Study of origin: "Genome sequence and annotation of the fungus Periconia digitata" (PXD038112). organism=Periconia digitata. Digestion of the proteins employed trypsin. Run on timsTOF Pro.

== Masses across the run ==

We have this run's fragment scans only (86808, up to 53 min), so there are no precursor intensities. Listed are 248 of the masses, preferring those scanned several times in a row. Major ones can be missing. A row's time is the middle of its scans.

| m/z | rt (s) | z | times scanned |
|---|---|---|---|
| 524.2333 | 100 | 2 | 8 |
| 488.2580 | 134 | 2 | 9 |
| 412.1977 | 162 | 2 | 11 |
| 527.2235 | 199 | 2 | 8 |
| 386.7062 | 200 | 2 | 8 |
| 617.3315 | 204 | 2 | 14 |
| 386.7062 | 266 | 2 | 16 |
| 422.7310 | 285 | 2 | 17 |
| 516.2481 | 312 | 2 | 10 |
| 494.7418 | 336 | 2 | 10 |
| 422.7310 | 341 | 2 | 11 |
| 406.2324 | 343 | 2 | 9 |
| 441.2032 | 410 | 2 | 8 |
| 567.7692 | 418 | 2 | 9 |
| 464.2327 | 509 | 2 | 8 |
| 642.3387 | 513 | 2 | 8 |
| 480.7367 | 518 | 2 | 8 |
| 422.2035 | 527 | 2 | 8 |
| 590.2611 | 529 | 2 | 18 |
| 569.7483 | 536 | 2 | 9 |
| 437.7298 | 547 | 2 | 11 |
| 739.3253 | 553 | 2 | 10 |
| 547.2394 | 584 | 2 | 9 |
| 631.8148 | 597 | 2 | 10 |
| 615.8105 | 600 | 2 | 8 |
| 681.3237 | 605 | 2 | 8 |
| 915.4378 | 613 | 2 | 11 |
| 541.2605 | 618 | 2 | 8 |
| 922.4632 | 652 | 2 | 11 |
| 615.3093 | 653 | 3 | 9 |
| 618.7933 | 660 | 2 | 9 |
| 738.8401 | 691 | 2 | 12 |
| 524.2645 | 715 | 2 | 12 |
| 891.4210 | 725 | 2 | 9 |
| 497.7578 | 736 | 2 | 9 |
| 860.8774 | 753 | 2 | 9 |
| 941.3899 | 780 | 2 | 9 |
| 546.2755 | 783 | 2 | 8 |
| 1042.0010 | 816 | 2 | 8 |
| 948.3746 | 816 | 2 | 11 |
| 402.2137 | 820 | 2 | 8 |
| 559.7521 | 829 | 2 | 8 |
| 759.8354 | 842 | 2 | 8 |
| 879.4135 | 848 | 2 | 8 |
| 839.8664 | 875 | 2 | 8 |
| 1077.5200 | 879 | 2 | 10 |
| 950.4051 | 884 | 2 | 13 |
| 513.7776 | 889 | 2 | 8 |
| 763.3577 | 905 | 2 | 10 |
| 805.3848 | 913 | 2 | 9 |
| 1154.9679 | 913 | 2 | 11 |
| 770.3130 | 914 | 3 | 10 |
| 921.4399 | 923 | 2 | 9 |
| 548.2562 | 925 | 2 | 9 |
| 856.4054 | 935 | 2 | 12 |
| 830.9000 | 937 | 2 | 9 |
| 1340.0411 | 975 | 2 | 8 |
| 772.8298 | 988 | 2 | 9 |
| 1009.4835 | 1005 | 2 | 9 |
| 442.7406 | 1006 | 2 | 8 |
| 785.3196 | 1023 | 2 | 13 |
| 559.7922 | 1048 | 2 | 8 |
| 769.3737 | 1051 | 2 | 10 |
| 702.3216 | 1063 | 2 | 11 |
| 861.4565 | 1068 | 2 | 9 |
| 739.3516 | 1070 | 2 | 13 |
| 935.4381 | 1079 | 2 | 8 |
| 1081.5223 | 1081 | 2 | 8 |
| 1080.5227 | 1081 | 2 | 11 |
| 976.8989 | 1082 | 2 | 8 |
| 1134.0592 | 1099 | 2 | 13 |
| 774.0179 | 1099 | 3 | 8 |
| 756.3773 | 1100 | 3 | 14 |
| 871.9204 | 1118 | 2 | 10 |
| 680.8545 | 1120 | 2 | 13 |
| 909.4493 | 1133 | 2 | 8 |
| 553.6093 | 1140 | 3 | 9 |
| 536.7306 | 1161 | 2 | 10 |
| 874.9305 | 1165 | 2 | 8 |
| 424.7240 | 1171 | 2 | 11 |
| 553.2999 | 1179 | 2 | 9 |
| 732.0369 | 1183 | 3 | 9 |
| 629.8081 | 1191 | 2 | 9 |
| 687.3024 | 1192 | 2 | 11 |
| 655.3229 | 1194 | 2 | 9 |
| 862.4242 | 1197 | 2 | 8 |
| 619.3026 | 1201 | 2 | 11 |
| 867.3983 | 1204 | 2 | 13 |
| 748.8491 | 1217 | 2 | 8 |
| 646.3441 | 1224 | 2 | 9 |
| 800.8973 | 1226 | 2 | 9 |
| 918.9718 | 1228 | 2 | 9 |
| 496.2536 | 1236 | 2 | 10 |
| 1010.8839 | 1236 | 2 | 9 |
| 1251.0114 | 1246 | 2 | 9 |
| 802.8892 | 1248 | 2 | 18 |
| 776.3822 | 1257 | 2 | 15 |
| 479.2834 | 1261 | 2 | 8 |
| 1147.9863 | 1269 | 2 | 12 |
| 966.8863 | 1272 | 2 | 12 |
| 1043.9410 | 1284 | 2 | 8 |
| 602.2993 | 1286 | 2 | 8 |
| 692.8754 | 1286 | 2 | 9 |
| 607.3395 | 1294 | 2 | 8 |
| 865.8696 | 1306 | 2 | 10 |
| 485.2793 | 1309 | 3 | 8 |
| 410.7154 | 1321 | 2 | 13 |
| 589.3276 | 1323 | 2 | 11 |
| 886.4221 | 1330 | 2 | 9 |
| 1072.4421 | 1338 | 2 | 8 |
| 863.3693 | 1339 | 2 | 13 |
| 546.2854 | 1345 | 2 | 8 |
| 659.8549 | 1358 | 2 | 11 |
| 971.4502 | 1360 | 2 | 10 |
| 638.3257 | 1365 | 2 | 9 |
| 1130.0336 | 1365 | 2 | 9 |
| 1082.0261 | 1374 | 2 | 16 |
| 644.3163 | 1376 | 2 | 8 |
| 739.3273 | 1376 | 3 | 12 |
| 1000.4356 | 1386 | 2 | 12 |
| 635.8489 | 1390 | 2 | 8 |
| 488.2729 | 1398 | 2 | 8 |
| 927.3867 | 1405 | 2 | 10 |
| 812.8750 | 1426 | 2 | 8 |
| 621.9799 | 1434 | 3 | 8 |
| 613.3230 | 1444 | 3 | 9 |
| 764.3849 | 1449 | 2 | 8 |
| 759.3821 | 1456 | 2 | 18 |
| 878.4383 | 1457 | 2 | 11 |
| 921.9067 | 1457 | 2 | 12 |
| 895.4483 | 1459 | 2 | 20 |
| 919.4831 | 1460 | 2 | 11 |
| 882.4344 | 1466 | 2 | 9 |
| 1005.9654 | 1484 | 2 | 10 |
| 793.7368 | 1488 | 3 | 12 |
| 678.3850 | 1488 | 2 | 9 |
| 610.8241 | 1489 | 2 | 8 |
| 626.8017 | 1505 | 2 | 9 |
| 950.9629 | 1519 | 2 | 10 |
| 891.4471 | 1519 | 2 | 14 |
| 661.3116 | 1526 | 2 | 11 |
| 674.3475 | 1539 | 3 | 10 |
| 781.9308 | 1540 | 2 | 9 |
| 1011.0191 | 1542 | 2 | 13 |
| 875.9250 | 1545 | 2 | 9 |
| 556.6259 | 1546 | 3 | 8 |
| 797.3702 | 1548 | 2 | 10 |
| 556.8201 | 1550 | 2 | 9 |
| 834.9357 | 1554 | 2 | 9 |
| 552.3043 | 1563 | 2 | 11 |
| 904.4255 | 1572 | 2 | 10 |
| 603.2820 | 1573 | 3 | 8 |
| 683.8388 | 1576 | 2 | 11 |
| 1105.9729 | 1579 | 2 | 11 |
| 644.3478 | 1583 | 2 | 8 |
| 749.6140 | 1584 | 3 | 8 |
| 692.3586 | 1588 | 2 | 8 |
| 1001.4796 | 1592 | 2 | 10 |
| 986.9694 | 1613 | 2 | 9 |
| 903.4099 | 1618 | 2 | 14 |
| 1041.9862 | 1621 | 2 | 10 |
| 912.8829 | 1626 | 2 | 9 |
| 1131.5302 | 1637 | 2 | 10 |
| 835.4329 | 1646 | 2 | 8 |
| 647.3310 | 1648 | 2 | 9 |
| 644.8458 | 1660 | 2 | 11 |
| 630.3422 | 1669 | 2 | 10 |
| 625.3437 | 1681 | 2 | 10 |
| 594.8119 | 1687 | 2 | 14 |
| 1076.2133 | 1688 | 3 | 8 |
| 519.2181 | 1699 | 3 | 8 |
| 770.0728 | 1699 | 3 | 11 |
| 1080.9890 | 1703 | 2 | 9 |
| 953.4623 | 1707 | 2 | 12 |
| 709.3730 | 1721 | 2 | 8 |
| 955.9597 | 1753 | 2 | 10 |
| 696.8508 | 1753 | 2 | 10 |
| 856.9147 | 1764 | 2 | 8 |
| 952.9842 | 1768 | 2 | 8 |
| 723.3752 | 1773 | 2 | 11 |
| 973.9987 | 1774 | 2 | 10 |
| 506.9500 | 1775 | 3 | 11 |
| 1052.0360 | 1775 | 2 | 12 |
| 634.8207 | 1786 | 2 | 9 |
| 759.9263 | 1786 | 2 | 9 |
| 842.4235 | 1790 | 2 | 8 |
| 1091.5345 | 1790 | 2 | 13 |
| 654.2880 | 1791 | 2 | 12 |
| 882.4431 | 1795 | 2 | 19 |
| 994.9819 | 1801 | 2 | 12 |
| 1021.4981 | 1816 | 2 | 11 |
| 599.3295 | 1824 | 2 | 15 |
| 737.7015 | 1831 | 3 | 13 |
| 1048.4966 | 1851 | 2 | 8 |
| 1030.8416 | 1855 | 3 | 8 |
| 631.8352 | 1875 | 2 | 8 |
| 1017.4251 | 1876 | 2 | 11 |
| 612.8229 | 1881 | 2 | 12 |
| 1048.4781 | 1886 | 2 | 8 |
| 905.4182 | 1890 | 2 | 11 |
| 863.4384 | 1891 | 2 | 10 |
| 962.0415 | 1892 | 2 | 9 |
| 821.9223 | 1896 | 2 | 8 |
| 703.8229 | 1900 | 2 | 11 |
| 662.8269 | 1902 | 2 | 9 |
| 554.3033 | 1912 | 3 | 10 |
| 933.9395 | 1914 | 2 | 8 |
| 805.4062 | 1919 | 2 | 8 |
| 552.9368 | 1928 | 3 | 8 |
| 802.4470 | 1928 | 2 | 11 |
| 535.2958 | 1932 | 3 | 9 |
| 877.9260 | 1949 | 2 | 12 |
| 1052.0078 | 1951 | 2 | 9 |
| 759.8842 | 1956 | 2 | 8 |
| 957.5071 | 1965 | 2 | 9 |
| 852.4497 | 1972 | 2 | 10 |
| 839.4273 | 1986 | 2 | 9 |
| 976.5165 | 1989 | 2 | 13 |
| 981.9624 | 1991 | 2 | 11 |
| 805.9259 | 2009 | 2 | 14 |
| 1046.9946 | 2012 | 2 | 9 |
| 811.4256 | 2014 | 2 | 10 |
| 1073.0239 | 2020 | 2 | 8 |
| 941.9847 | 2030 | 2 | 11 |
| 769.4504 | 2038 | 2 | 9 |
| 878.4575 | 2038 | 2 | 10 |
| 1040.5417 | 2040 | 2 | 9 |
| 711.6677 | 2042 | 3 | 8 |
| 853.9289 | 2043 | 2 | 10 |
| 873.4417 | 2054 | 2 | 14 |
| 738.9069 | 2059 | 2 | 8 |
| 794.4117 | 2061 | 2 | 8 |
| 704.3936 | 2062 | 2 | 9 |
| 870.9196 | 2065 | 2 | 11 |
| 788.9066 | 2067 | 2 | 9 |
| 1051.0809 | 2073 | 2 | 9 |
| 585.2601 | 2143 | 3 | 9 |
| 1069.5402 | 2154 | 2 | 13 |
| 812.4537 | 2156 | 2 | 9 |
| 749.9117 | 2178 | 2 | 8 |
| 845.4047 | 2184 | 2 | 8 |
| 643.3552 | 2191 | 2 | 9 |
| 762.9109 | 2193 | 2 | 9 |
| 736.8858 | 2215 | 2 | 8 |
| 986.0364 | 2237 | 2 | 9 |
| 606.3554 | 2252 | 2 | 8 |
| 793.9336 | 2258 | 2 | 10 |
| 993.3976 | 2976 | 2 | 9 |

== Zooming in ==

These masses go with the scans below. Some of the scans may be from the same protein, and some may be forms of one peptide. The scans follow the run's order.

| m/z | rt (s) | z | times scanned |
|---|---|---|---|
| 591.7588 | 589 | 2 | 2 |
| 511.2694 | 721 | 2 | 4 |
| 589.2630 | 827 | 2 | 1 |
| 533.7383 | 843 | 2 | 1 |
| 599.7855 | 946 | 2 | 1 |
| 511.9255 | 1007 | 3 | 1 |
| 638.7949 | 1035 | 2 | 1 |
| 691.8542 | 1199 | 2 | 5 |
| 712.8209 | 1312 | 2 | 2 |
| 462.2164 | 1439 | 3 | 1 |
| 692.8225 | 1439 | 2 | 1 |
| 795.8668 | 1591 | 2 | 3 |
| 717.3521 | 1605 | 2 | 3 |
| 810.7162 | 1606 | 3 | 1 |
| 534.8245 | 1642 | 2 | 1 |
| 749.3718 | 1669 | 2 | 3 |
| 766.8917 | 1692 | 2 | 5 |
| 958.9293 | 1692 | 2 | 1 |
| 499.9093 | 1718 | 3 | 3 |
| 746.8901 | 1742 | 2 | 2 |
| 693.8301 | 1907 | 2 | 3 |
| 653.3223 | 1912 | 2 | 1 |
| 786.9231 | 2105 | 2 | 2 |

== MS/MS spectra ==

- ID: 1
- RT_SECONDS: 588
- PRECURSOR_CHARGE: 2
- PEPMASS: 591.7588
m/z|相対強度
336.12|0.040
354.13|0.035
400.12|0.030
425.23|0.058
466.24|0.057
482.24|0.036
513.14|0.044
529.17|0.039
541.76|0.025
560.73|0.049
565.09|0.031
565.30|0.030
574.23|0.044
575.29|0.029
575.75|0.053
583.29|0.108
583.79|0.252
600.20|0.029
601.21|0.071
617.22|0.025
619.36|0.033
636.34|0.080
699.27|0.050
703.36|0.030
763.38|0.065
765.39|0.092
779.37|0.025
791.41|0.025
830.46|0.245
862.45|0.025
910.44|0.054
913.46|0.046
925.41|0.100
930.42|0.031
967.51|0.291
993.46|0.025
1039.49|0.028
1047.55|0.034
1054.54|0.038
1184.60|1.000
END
Best hit: EQC(+57.02)EAVYQR - 90%
Peak assignments:
ion	m/z
b3-H2O	400.12
y3	466.24
b4-H2O	529.17
y4	565.30
b5-H2O	600.20
y5	636.34
b6-H2O	699.27
y6	765.39
y7	925.41

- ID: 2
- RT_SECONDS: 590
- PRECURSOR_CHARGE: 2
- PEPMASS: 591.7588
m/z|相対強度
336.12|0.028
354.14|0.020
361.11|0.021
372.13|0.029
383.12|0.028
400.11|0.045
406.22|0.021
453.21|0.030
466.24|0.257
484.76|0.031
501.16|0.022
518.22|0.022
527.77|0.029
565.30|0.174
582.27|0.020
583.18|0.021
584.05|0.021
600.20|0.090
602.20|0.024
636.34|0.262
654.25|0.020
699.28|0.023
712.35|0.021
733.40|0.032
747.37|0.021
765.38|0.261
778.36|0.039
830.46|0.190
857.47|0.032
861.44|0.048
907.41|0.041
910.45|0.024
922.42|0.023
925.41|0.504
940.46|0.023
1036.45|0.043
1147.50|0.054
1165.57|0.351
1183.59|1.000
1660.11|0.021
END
The same precursor as scan 1 and at about the same time. The peaks in common include that scan's y3, y4, y5, y6 and y7.
Best hit: EQC(+57.02)EAVYQR - 99%
Peak assignments:
ion	m/z
y3	466.24
y4	565.30
b5-H2O	600.20
y5	636.34
y6-H2O	747.37
y6	765.38
y7-H2O	907.41
y7	925.41

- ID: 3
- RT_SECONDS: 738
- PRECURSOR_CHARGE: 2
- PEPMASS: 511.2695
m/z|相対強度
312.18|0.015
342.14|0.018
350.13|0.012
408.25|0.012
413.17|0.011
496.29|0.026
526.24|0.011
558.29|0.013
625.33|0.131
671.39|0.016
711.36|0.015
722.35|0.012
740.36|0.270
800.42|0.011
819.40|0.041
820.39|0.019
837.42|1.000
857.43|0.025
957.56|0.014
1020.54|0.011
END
Best hit: AIPDEALHR - 99%
Peak assignments:
ion	m/z
y2	312.18
y4	496.29
b5	526.24
y5	625.33
y6-H2O	722.35
y6	740.36
y7-H2O	819.40
y7-NH3	820.39
y7	837.42

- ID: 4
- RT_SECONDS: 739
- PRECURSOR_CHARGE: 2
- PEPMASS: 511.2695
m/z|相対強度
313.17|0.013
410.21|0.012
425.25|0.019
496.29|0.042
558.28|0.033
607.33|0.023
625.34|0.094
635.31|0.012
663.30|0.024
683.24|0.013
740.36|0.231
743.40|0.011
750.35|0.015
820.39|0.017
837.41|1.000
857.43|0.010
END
The same precursor as scan 3 and at about the same time. Shared peaks include that scan's y4, y5, y6 and y7.
Best hit: AIPDEALHR - 99%
Peak assignments:
ion	m/z
y5++	313.17
y7-H2O++	410.21
y3	425.25
y4	496.29
y5-H2O	607.33
y5	625.34
internal-PDEALH	663.30
y6	740.36
y7-NH3	820.39
y7	837.41

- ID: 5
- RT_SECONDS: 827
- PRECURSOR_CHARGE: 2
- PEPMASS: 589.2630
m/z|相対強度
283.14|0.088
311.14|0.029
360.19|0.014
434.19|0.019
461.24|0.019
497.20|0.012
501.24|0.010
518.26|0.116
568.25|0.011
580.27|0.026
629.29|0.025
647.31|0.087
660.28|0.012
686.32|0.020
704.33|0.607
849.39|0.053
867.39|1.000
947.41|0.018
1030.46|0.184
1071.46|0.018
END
Best hit: FYYGEGTNAR - 99%
Peak assignments:
ion	m/z
a2	283.14
b2	311.14
y3	360.19
y8++	434.19
y4	461.24
y5-NH3	501.24
y5	518.26
prec-H2O++	580.27
y6-H2O	629.29
y6	647.31
y7-H2O	686.32
y7	704.33
y8-H2O	849.39
y8	867.39
y9	1030.46

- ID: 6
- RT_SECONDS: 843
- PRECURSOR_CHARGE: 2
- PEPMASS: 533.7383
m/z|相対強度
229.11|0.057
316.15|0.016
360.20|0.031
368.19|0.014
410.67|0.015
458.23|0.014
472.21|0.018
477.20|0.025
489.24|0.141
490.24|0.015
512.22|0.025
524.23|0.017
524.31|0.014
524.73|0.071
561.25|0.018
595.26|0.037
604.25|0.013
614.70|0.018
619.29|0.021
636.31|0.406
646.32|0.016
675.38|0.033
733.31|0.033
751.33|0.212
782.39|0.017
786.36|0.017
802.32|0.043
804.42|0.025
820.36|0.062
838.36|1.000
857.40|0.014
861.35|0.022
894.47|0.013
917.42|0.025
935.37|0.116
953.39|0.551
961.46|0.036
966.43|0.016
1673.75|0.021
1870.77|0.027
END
Best hit: LDSDFEANR - 99%
Peak assignments:
ion	m/z
b3	316.15
y3	360.20
y4-NH3	472.21
y8++	477.20
y4	489.24
y5-NH3	619.29
y5	636.31
y6	751.33
y7-H2O	820.36
y7	838.36
y8-H2O	935.37
y8	953.39

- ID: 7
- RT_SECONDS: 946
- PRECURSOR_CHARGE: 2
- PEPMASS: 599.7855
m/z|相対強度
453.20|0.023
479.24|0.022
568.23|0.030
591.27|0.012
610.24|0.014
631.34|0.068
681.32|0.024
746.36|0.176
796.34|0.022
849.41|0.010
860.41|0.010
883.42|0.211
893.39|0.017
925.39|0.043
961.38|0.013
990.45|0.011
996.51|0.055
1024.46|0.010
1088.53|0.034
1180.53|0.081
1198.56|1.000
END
Best hit: SDIHDLDEVR - 99%
Peak assignments:
ion	m/z
b4	453.20
b5	568.23
prec-NH3++	591.27
y5	631.34
b6	681.32
y6	746.36
b7	796.34
y7	883.42
b8	925.39
y8	996.51
b9	1024.46
prec	1198.56

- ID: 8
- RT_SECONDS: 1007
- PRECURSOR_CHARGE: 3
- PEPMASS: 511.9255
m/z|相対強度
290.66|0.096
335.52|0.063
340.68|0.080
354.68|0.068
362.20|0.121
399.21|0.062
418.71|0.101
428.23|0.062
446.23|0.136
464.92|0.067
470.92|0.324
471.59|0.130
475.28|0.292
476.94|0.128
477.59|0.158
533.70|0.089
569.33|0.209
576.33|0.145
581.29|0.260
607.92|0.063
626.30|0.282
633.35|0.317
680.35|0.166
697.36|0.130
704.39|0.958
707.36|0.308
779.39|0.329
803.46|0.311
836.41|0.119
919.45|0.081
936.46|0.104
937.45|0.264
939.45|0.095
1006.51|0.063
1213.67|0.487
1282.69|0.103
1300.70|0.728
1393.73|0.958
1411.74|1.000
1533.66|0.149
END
Best hit: VVEAAVAGGAGFGWNK picked at isotope +1 - 55%
Peak assignments:
ion	m/z
y6++	354.68
y8++	418.71
b6	569.33
y7	779.39
y8	836.41

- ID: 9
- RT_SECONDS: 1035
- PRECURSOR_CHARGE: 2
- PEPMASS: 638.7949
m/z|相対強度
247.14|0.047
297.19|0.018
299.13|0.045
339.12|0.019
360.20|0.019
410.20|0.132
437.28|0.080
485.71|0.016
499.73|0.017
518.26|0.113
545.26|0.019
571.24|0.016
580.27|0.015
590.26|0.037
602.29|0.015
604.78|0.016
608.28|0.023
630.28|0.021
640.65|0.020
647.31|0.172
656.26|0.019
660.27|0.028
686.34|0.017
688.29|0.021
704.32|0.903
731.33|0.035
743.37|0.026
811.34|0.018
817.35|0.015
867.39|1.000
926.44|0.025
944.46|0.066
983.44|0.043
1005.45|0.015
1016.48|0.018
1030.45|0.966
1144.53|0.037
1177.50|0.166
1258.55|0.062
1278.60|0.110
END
Compared with scan 5, this peptide measures about 99.06 Da heavier. The peaks in common include that scan's y3, y5, y6, y7, y8 and y9. Moved by the same mass: that scan's b2 to 410.20 (b3 here).
Best hit: VFYYGEGTNAR - 99%
Peak assignments:
ion	m/z
b2	247.14
y3	360.20
b3	410.20
y5	518.26
a5	602.29
b5	630.28
y6	647.31
y7	704.32
y8	867.39
y9	1030.45

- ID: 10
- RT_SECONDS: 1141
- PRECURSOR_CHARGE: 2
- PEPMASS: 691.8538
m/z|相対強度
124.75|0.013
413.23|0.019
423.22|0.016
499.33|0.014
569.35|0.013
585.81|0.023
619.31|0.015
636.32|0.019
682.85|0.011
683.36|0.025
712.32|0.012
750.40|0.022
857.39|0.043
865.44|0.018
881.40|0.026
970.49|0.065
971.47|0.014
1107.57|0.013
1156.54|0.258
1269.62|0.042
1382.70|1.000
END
Best hit: IIGELSHDELEK - 99%
Peak assignments:
ion	m/z
b4	413.23
prec-H2O++	682.85
b7	750.40
y7	857.39
b8	865.44
y8	970.49
b10	1107.57
y10	1156.54
y11	1269.62
prec	1382.70

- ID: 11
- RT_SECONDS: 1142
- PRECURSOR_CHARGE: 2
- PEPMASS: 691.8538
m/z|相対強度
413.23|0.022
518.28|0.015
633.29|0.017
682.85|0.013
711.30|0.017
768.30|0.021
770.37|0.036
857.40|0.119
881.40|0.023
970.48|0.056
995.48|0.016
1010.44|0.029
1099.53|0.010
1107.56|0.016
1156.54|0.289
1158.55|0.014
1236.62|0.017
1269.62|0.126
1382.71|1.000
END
Same precursor as scan 10 and at about the same time. Shared peaks include scan 10's b4, b10, y7, y8, y10 and y11.
Best hit: IIGELSHDELEK - 99%
Peak assignments:
ion	m/z
b4	413.23
y4	518.28
y5	633.29
prec-H2O++	682.85
y6	770.37
y7	857.40
y8	970.48
y9	1099.53
b10	1107.56
y10	1156.54
b11	1236.62
y11	1269.62
prec	1382.71

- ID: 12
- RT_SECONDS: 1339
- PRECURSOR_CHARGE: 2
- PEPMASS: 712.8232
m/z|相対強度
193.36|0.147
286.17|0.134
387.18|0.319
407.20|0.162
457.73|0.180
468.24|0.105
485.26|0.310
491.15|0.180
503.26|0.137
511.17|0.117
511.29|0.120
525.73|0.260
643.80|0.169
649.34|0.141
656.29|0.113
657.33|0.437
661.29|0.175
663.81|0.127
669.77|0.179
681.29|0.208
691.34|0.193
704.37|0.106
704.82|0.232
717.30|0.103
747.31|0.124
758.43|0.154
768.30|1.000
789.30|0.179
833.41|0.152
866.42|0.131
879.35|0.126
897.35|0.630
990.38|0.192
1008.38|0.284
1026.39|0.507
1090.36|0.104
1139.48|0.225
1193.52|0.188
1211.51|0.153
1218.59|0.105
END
Best hit: LTALEEAEYDDR - 90%
Peak assignments:
ion	m/z
b3	286.17
y11++	656.29
b6	657.33
y6	768.30
y7-H2O	879.35
y7	897.35
y8-H2O	1008.38
y8	1026.39
y9	1139.48

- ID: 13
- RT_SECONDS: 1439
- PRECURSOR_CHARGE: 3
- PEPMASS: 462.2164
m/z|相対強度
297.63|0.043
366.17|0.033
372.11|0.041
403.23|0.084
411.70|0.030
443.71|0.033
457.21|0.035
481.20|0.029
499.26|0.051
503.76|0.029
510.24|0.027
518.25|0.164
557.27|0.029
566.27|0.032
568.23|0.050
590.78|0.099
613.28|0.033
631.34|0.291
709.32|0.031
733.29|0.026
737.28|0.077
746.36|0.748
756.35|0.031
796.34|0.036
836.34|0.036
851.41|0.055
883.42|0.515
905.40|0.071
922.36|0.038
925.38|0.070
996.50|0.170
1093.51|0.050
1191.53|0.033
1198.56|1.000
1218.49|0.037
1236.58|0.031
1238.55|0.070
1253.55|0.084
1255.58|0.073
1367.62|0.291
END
Compared with scan 7, the neutral mass is about 186.07 Da heavier. Recurring here: that scan's y5, y6, y7 and y8.
Best hit: WSDIHDLDEVR - 99%
Peak assignments:
ion	m/z
internal-DIH	366.17
y3	403.23
internal-DIHD	481.20
y4	518.25
y10-H2O++	590.78
y5	631.34
y6	746.36
y7	883.42
y8	996.50
y10	1198.56

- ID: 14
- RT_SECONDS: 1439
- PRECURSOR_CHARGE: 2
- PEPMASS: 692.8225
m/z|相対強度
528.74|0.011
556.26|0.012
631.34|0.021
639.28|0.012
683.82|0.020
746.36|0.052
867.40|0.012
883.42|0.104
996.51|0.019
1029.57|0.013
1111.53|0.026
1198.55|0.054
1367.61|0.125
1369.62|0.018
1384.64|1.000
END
The same neutral mass as scan 13, in a different charge state and at about the same time. The peaks in common include scan 13's y5, y6, y7, y8 and y10.
Best hit: WSDIHDLDEVR - 99%
Peak assignments:
ion	m/z
y9++	556.26
y5	631.34
b5	639.28
prec-H2O++	683.82
y6	746.36
b7	867.40
y7	883.42
y8	996.51
y9	1111.53
y10	1198.55
prec	1384.64

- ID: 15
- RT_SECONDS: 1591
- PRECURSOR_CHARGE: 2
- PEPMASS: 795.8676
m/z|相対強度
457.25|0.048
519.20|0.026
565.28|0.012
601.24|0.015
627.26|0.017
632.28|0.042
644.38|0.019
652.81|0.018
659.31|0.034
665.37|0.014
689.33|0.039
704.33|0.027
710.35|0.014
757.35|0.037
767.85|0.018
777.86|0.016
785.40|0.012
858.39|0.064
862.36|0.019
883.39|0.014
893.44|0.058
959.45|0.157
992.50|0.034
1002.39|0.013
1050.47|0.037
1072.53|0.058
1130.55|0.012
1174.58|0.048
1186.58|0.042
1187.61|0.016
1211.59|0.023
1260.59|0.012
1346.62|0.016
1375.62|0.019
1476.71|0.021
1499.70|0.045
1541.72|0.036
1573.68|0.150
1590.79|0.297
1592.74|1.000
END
Best hit: SWMNITTNDAPQGR - 99%
Peak assignments:
ion	m/z
y4	457.25
b4	519.20
b5	632.28
y12++	659.31
y7	757.35
y8	858.39
y9	959.45
y10	1072.53
y11	1186.58

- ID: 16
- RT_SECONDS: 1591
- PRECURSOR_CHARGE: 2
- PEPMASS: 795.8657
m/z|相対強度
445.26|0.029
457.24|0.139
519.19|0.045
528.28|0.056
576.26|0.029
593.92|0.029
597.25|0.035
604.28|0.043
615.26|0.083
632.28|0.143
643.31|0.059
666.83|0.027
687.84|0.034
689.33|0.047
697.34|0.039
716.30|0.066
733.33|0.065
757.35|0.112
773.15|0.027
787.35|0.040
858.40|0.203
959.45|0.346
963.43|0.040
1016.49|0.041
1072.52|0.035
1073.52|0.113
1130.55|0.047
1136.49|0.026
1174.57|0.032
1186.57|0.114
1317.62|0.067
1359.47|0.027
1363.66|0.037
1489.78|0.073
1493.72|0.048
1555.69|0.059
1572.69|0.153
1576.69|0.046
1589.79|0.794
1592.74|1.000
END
Same precursor as scan 15 and at about the same time. Shared peaks include that scan's b4, b5, y4, y7, y8, y9, y10 and y11.
Best hit: SWMNITTNDAPQGR - 99%
Peak assignments:
ion	m/z
y4	457.24
b4	519.19
y5	528.28
a5	604.28
b5-NH3	615.26
b5	632.28
y6	643.31
b6-NH3	716.30
b6	733.33
y7	757.35
prec-NH3++	787.35
y8	858.40
y9	959.45
y10	1072.52
y11	1186.57
y12	1317.62

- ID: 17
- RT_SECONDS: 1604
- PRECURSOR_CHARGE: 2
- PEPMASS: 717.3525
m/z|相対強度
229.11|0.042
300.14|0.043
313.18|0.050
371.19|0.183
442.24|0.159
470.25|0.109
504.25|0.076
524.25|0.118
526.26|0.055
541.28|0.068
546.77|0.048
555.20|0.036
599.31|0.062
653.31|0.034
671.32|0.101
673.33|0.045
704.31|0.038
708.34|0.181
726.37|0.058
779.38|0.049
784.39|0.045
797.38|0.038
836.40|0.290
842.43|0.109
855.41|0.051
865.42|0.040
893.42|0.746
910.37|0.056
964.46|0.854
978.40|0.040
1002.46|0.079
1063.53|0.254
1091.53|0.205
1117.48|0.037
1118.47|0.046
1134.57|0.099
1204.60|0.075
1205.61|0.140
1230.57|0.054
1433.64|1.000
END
Best hit: VEAAVAGGAGFGWNK - 99%
Peak assignments:
ion	m/z
b2	229.11
b4	371.19
b5	470.25
y4	504.25
y6	708.34
b9	726.37
y7	779.38
y8	836.40
y9	893.42
y10	964.46
y11	1063.53
y12	1134.57
y13	1205.61

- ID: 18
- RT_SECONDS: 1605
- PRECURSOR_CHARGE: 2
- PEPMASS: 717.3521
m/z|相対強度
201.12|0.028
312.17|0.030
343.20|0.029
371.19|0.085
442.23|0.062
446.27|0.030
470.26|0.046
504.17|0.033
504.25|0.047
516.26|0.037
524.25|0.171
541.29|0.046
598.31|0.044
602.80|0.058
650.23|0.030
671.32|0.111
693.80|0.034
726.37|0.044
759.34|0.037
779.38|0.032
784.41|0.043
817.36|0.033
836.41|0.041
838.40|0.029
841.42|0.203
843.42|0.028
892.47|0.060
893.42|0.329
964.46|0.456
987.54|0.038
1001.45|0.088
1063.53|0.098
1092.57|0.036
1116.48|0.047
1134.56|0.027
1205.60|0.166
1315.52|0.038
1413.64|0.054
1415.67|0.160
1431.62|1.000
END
Same precursor as scan 17 and at about the same time. Recurring here: scan 17's y4, y7, y8, y9, y10, y11, y12 and y13.
Best hit: VEAAVAGGAGFGWNK - 99%
Peak assignments:
ion	m/z
a2	201.12
b4	371.19
b5	470.26
y4	504.25
b6	541.29
b7	598.31
b9	726.37
y7	779.38
y8	836.41
y9	893.42
y10	964.46
y11	1063.53
y12	1134.56
y13	1205.60

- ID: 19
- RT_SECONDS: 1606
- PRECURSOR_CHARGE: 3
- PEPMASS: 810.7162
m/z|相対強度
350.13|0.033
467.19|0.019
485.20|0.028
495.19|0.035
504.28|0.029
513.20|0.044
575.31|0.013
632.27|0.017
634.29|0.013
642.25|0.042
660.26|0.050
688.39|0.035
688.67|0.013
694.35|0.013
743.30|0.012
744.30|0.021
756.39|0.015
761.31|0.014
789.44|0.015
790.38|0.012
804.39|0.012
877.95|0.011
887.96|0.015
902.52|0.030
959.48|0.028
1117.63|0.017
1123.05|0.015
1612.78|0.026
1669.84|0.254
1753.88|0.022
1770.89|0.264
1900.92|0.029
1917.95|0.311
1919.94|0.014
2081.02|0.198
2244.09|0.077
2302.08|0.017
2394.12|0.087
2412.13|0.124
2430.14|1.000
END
Best hit: EGYYFTGTQEHSQLTIANATAK - 99%
Peak assignments:
ion	m/z
b3	350.13
a4	485.20
b4-H2O	495.19
y5	504.28
b4	513.20
y6	575.31
a5	632.27
b5-H2O	642.25
b5	660.26
y7	688.39
y19+++	694.35
b6-H2O	743.30
y14++	756.39
b6	761.31
y8	789.44
y9	902.52
y18++	959.48
y11	1117.63
y16	1669.84
y17-NH3	1753.88
y17	1770.89
y18-NH3	1900.92
y18	1917.95
y19	2081.02
y20	2244.09
prec	2430.14

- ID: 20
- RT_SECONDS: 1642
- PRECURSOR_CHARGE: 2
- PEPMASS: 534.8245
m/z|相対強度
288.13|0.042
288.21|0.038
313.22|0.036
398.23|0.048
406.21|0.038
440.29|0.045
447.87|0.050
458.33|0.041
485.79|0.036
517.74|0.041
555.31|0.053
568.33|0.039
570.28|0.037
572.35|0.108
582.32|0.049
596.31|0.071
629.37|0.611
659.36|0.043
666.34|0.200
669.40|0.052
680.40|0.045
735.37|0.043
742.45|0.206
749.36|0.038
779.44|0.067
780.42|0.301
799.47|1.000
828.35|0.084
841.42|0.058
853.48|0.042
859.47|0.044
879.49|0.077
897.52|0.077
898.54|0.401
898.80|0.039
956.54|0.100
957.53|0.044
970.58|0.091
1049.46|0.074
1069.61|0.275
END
Best hit: VAVGLGNGIIR - 99%
Peak assignments:
ion	m/z
b5	440.29
y5	572.35
y6	629.37
y7	742.45
y8	799.47
y9	898.54

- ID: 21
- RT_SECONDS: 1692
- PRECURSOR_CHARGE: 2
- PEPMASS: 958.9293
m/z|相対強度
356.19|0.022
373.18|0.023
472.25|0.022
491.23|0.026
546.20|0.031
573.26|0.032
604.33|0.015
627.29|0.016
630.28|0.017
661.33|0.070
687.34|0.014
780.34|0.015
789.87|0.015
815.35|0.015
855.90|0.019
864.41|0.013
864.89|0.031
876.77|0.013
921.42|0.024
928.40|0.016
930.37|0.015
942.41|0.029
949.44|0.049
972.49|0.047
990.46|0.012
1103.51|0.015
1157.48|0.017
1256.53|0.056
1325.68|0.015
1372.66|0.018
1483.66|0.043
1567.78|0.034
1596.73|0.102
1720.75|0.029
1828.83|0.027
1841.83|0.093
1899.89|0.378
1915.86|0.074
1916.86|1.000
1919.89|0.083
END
Best hit: SREEAGPSNGDGVGLGLMNG - 99%
Peak assignments:
ion	m/z
b3	373.18
y5	491.23
b5	573.26
b6	630.28
y7	661.33
b17-H2O++	789.87
b18-NH3++	855.90
b18++	864.41
b19++	921.42
b9	928.40
y12	1103.51
b12	1157.48
b13	1256.53
b16	1483.66
b17	1596.73
b19	1841.83
prec	1916.86

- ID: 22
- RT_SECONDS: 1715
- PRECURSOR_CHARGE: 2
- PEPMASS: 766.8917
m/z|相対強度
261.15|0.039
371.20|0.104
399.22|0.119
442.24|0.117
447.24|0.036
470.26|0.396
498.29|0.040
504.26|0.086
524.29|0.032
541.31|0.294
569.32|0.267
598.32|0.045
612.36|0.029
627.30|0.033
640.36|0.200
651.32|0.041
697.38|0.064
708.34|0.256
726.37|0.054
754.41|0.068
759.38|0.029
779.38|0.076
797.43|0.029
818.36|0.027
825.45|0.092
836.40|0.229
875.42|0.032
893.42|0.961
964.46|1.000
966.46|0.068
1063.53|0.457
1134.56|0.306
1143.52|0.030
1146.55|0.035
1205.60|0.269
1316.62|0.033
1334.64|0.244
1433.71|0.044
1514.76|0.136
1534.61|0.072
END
Against scan 17, the neutral mass is about 99.08 Da heavier. The peaks in common include scan 17's y6, y7, y8, y9, y10, y11, y12 and y13. Shifted by that mass: scan 17's b4 to 470.26 (b5 here), b5 to 569.32 (b6 here), b9 to 825.45 (b10 here).
Best hit: VVEAAVAGGAGFGWNK - 99%
Peak assignments:
ion	m/z
y2	261.15
b4	399.22
y3	447.24
b5	470.26
y4	504.26
b6	569.32
b7	640.36
y5	651.32
b8	697.38
y6	708.34
b9	754.41
y7	779.38
b10	825.45
y8	836.40
y9	893.42
y10	964.46
y11	1063.53
y12	1134.56
y13	1205.60
y14-H2O	1316.62
y14	1334.64
y15	1433.71

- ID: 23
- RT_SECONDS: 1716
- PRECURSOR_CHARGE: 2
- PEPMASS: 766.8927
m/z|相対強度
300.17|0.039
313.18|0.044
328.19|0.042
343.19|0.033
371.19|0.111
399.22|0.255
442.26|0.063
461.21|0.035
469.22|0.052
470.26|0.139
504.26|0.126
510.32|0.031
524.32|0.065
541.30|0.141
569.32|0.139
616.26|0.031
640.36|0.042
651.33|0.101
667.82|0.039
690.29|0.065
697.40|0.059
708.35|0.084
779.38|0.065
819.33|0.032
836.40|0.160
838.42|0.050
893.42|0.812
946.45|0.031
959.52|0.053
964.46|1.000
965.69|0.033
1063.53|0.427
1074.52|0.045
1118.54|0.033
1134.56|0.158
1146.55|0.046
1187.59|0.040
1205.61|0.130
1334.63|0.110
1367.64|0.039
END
The same precursor as scan 22 and at about the same time. Shared peaks include scan 22's y7, y8, y9, y10, y11, y12, y13 and y14.
Best hit: VVEAAVAGGAGFGWNK - 99%
Peak assignments:
ion	m/z
b3	328.19
internal-VEAA	371.19
b4	399.22
b5	470.26
y4	504.26
b6	569.32
b7	640.36
y5	651.33
y14++	667.82
b8	697.40
y6	708.35
y7	779.38
y8	836.40
y9	893.42
y10	964.46
y11	1063.53
y12	1134.56
y13	1205.61
y14	1334.63

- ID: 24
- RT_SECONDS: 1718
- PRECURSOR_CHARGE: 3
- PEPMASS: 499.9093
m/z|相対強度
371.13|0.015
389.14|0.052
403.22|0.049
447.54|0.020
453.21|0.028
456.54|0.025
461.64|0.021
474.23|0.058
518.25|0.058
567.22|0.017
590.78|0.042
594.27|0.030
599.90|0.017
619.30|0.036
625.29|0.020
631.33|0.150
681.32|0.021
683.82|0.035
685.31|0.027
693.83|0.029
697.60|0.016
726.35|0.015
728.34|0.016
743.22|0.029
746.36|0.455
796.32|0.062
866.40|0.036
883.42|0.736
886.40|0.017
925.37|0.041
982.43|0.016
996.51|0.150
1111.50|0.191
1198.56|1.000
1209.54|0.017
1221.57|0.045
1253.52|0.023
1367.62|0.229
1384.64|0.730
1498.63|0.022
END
Compared with scan 14, this peptide measures about 113.08 Da heavier. Shared peaks include scan 14's y5, y6, y7, y8 and y10.
Best hit: IWSDIHDLDEVR - 99%
Peak assignments:
ion	m/z
internal-WSD-H2O	371.13
internal-WSD	389.14
internal-SDIH	453.21
y4	518.25
y10-H2O++	590.78
y5	631.33
y11-H2O++	683.82
y6	746.36
y7-NH3	866.40
y7	883.42
y8	996.51
y10	1198.56
y11-NH3	1367.62
y11	1384.64

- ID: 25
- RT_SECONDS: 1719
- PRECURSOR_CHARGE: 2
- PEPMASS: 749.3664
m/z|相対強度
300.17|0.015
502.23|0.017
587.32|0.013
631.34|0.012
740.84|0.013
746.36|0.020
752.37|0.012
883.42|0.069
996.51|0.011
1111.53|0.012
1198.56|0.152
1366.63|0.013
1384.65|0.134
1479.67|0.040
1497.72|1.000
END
Same neutral mass as scan 24, at another charge and at about the same time. Recurring here: that scan's y5, y6, y7, y8, y10 and y11.
Best hit: IWSDIHDLDEVR - 99%
Peak assignments:
ion	m/z
b2	300.17
b4	502.23
y5	631.34
prec-NH3++	740.84
y6	746.36
b6	752.37
y7	883.42
y8	996.51
y9	1111.53
y10	1198.56
y11-H2O	1366.63
y11	1384.65
prec	1497.72

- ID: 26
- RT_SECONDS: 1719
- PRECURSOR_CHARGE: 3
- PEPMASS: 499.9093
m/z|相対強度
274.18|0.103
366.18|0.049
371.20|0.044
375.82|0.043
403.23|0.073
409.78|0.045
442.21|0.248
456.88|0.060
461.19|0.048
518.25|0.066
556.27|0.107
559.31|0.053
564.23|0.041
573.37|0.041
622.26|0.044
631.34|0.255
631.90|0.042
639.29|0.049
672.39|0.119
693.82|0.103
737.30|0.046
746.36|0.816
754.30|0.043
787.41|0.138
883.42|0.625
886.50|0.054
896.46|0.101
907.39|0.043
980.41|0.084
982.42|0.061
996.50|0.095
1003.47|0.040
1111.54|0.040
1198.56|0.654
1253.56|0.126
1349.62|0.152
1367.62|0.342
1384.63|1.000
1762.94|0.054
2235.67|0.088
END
Same precursor as scan 24 and at about the same time. Shared peaks include that scan's y4, y5, y6, y7, y8, y10 and y11.
Best hit: IWSDIHDLDEVR - 99%
Peak assignments:
ion	m/z
y2	274.18
y3	403.23
y7++	442.21
y4	518.25
y9++	556.27
y5	631.34
y6	746.36
y7	883.42
y8	996.50
y9	1111.54
y10	1198.56
y11-NH3	1367.62
y11	1384.63

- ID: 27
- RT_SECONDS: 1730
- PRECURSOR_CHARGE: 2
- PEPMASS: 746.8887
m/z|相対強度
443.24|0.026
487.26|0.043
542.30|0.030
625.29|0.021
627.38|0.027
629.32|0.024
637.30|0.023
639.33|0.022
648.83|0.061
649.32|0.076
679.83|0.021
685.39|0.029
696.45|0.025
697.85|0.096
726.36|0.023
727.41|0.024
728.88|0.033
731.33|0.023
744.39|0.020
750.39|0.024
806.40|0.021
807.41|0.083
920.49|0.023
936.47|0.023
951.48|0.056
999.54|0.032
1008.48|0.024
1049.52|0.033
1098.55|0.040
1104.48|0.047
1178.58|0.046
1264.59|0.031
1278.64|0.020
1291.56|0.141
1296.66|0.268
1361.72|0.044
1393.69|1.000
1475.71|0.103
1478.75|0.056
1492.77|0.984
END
Best hit: VPPTFSTLYPNTR - 99%
Peak assignments:
ion	m/z
y4	487.26
b5	542.30
b6	629.32
y11++	648.83
y8	951.48
y9	1098.55
y11-H2O	1278.64
y11	1296.66
y12	1393.69
prec	1492.77

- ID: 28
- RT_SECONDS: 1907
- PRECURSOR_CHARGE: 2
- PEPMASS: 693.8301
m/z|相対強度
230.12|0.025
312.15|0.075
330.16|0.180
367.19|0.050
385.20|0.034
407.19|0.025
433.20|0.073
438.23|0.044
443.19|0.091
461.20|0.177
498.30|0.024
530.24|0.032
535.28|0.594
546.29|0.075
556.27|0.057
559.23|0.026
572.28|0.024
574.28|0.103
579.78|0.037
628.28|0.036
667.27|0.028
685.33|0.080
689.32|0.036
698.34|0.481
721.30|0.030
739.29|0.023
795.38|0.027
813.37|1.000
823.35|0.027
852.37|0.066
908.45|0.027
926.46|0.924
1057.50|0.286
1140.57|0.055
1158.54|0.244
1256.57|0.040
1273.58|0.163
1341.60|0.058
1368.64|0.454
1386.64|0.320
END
Best hit: LDTMIDYPGFSK - 99%
Peak assignments:
ion	m/z
b3-H2O	312.15
b3	330.16
y7++	407.19
y4	438.23
b4-H2O	443.19
b4	461.20
y5	535.28
a5	546.29
b5-H2O	556.27
b5	574.28
y10++	579.78
y11-H2O++	628.28
prec-NH3++	685.33
b6	689.32
y6	698.34
y7-H2O	795.38
y7	813.37
b7	852.37
y8-H2O	908.45
y8	926.46
y9	1057.50
y10	1158.54
y11	1273.58

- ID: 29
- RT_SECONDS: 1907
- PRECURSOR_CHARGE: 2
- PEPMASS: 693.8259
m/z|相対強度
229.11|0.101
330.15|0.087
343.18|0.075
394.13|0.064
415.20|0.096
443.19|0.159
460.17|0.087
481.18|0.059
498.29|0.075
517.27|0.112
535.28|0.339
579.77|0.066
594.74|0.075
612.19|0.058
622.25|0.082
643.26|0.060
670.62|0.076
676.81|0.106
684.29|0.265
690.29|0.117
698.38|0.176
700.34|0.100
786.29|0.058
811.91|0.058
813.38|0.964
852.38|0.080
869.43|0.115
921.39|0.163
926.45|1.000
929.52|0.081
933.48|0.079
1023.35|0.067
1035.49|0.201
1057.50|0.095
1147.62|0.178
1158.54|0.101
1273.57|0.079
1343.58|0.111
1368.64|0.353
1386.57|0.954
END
The same precursor as scan 28 and at about the same time. Recurring here: scan 28's b7, y5, y7, y8, y9, y10, y10++ and y11.
Best hit: LDTMIDYPGFSK - 99%
Peak assignments:
ion	m/z
b4-H2O	443.19
y5-H2O	517.27
y5	535.28
y10++	579.77
y7	813.38
b7	852.38
y8	926.45
y9	1057.50
y10	1158.54
y11	1273.57

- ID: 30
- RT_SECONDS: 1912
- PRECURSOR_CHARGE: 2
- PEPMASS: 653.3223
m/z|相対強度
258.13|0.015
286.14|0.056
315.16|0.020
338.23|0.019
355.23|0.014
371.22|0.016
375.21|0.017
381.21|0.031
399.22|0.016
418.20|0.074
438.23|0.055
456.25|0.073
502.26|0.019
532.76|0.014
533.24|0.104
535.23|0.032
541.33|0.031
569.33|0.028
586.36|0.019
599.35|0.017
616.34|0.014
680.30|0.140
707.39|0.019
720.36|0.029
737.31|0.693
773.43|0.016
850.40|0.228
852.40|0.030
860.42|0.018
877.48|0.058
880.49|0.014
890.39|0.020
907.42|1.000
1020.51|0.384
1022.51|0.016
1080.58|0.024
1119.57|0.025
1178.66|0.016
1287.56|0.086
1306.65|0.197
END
Best hit: EGVIGLGFDADGR - 99%
Peak assignments:
ion	m/z
b3	286.14
a4	371.22
b4-H2O	381.21
b4	399.22
y4	418.20
b5-H2O	438.23
b5	456.25
y5	533.24
a6	541.33
b6	569.33
y6	680.30
y7	737.31
b8	773.43
y8	850.40
y9-NH3	890.39
y9	907.42
y10	1020.51
y11	1119.57

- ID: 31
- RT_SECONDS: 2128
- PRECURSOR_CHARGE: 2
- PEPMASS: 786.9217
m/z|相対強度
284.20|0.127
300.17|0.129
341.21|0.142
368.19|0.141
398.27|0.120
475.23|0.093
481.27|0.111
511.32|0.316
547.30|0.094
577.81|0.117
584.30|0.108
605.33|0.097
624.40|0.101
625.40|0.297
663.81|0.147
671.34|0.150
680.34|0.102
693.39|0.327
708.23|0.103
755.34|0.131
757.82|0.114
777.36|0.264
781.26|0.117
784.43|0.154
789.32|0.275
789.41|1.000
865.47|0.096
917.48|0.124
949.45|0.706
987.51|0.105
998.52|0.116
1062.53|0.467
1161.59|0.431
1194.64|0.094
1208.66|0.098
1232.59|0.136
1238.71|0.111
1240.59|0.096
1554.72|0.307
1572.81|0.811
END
Best hit: INIAVIC(+57.02)PPDIYGK - 90%
Peak assignments:
ion	m/z
b3	341.21
y8++	475.23
b5	511.32
b6	624.40
b7	784.43
y7	789.41
y8	949.45
y9	1062.53
y10	1161.59

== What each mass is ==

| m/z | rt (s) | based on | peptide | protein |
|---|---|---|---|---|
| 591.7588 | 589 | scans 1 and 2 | EQC(+57.02)EAVYQR | Bromo domain-containing protein (A0A9W4UKT6) |
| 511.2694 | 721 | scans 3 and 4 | AIPDEALHR | NAD-dependent epimerase/dehydratase domain-containing protein (A0A9W4XS65) |
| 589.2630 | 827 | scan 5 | FYYGEGTNAR | NAD-dependent epimerase/dehydratase domain-containing protein (A0A9W4XS65) |
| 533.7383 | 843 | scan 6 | LDSDFEANR | Uncharacterized protein (A0A9W4UH89) |
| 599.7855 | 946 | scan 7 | SDIHDLDEVR | NAD-dependent epimerase/dehydratase domain-containing protein (A0A9W4XS65) |
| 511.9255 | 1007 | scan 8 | VVEAAVAGGAGFGWNK picked at isotope +1 (uncertain) | NAD-dependent epimerase/dehydratase domain-containing protein (A0A9W4XS65), if the peptide is right |
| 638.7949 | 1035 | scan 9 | VFYYGEGTNAR | NAD-dependent epimerase/dehydratase domain-containing protein (A0A9W4XS65) |
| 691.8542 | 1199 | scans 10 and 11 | IIGELSHDELEK | WD repeat-containing protein JIP5 (A0A9W4XPJ5) |
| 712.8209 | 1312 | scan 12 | LTALEEAEYDDR | Bromo domain-containing protein (A0A9W4UKT6) |
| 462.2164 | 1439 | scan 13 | WSDIHDLDEVR | NAD-dependent epimerase/dehydratase domain-containing protein (A0A9W4XS65) |
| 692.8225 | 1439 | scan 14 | WSDIHDLDEVR | NAD-dependent epimerase/dehydratase domain-containing protein (A0A9W4XS65) |
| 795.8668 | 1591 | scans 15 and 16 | SWMNITTNDAPQGR | Uncharacterized protein (A0A9W4UH89) |
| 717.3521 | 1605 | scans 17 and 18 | VEAAVAGGAGFGWNK | NAD-dependent epimerase/dehydratase domain-containing protein (A0A9W4XS65) |
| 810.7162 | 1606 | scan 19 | EGYYFTGTQEHSQLTIANATAK | NAD-dependent epimerase/dehydratase domain-containing protein (A0A9W4XS65) |
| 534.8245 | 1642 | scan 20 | VAVGLGNGIIR | WD repeat-containing protein JIP5 (A0A9W4XPJ5) |
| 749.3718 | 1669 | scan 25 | IWSDIHDLDEVR | NAD-dependent epimerase/dehydratase domain-containing protein (A0A9W4XS65) |
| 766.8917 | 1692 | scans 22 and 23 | VVEAAVAGGAGFGWNK | NAD-dependent epimerase/dehydratase domain-containing protein (A0A9W4XS65) |
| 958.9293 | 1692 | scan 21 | SREEAGPSNGDGVGLGLMNG | Uncharacterized protein (A0A9W4UH89) |
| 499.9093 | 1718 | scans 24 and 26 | IWSDIHDLDEVR | NAD-dependent epimerase/dehydratase domain-containing protein (A0A9W4XS65) |
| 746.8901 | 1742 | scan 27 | VPPTFSTLYPNTR | NAD-dependent epimerase/dehydratase domain-containing protein (A0A9W4XS65) |
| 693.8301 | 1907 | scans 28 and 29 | LDTMIDYPGFSK | NAD-dependent epimerase/dehydratase domain-containing protein (A0A9W4XS65) |
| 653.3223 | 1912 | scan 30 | EGVIGLGFDADGR | WD repeat-containing protein JIP5 (A0A9W4XPJ5) |
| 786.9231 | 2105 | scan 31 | INIAVIC(+57.02)PPDIYGK | NAD-dependent epimerase/dehydratase domain-containing protein (A0A9W4XS65) |

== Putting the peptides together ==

- Scans 1, 2 and 12: 2 peptides of Bromo domain-containing protein (PDIGIT_LOCUS9163, A0A9W4UKT6). These scans cover residues 886-897 and 1271-1279 of its 1690 residues.
- Scans 3, 4, 5, 7, 9, 13, 14, 17, 18, 19, 22, 23, 24, 25, 26, 27, 28, 29 and 31: 12 peptides of NAD-dependent epimerase/dehydratase domain-containing protein (PDIGIT_LOCUS15509, A0A9W4XS65). These scans cover residues 111-123, 199-219, 236-249, 276-286, 301-338 and 360-371 of its 416 residues. Scan 8 may belong here too.
- Scans 6, 15, 16 and 21: 3 peptides of Uncharacterized protein (PDIGIT_LOCUS8998, A0A9W4UH89). These scans cover residues 534-547, 1103-1111 and 1176-1195 of its 1195 residues.
- Scans 10, 11, 20 and 30: 3 peptides of WD repeat-containing protein JIP5 (PDIGIT_LOCUS9155, A0A9W4XPJ5). These scans cover residues 379-389 and 398-422 of its 513 residues.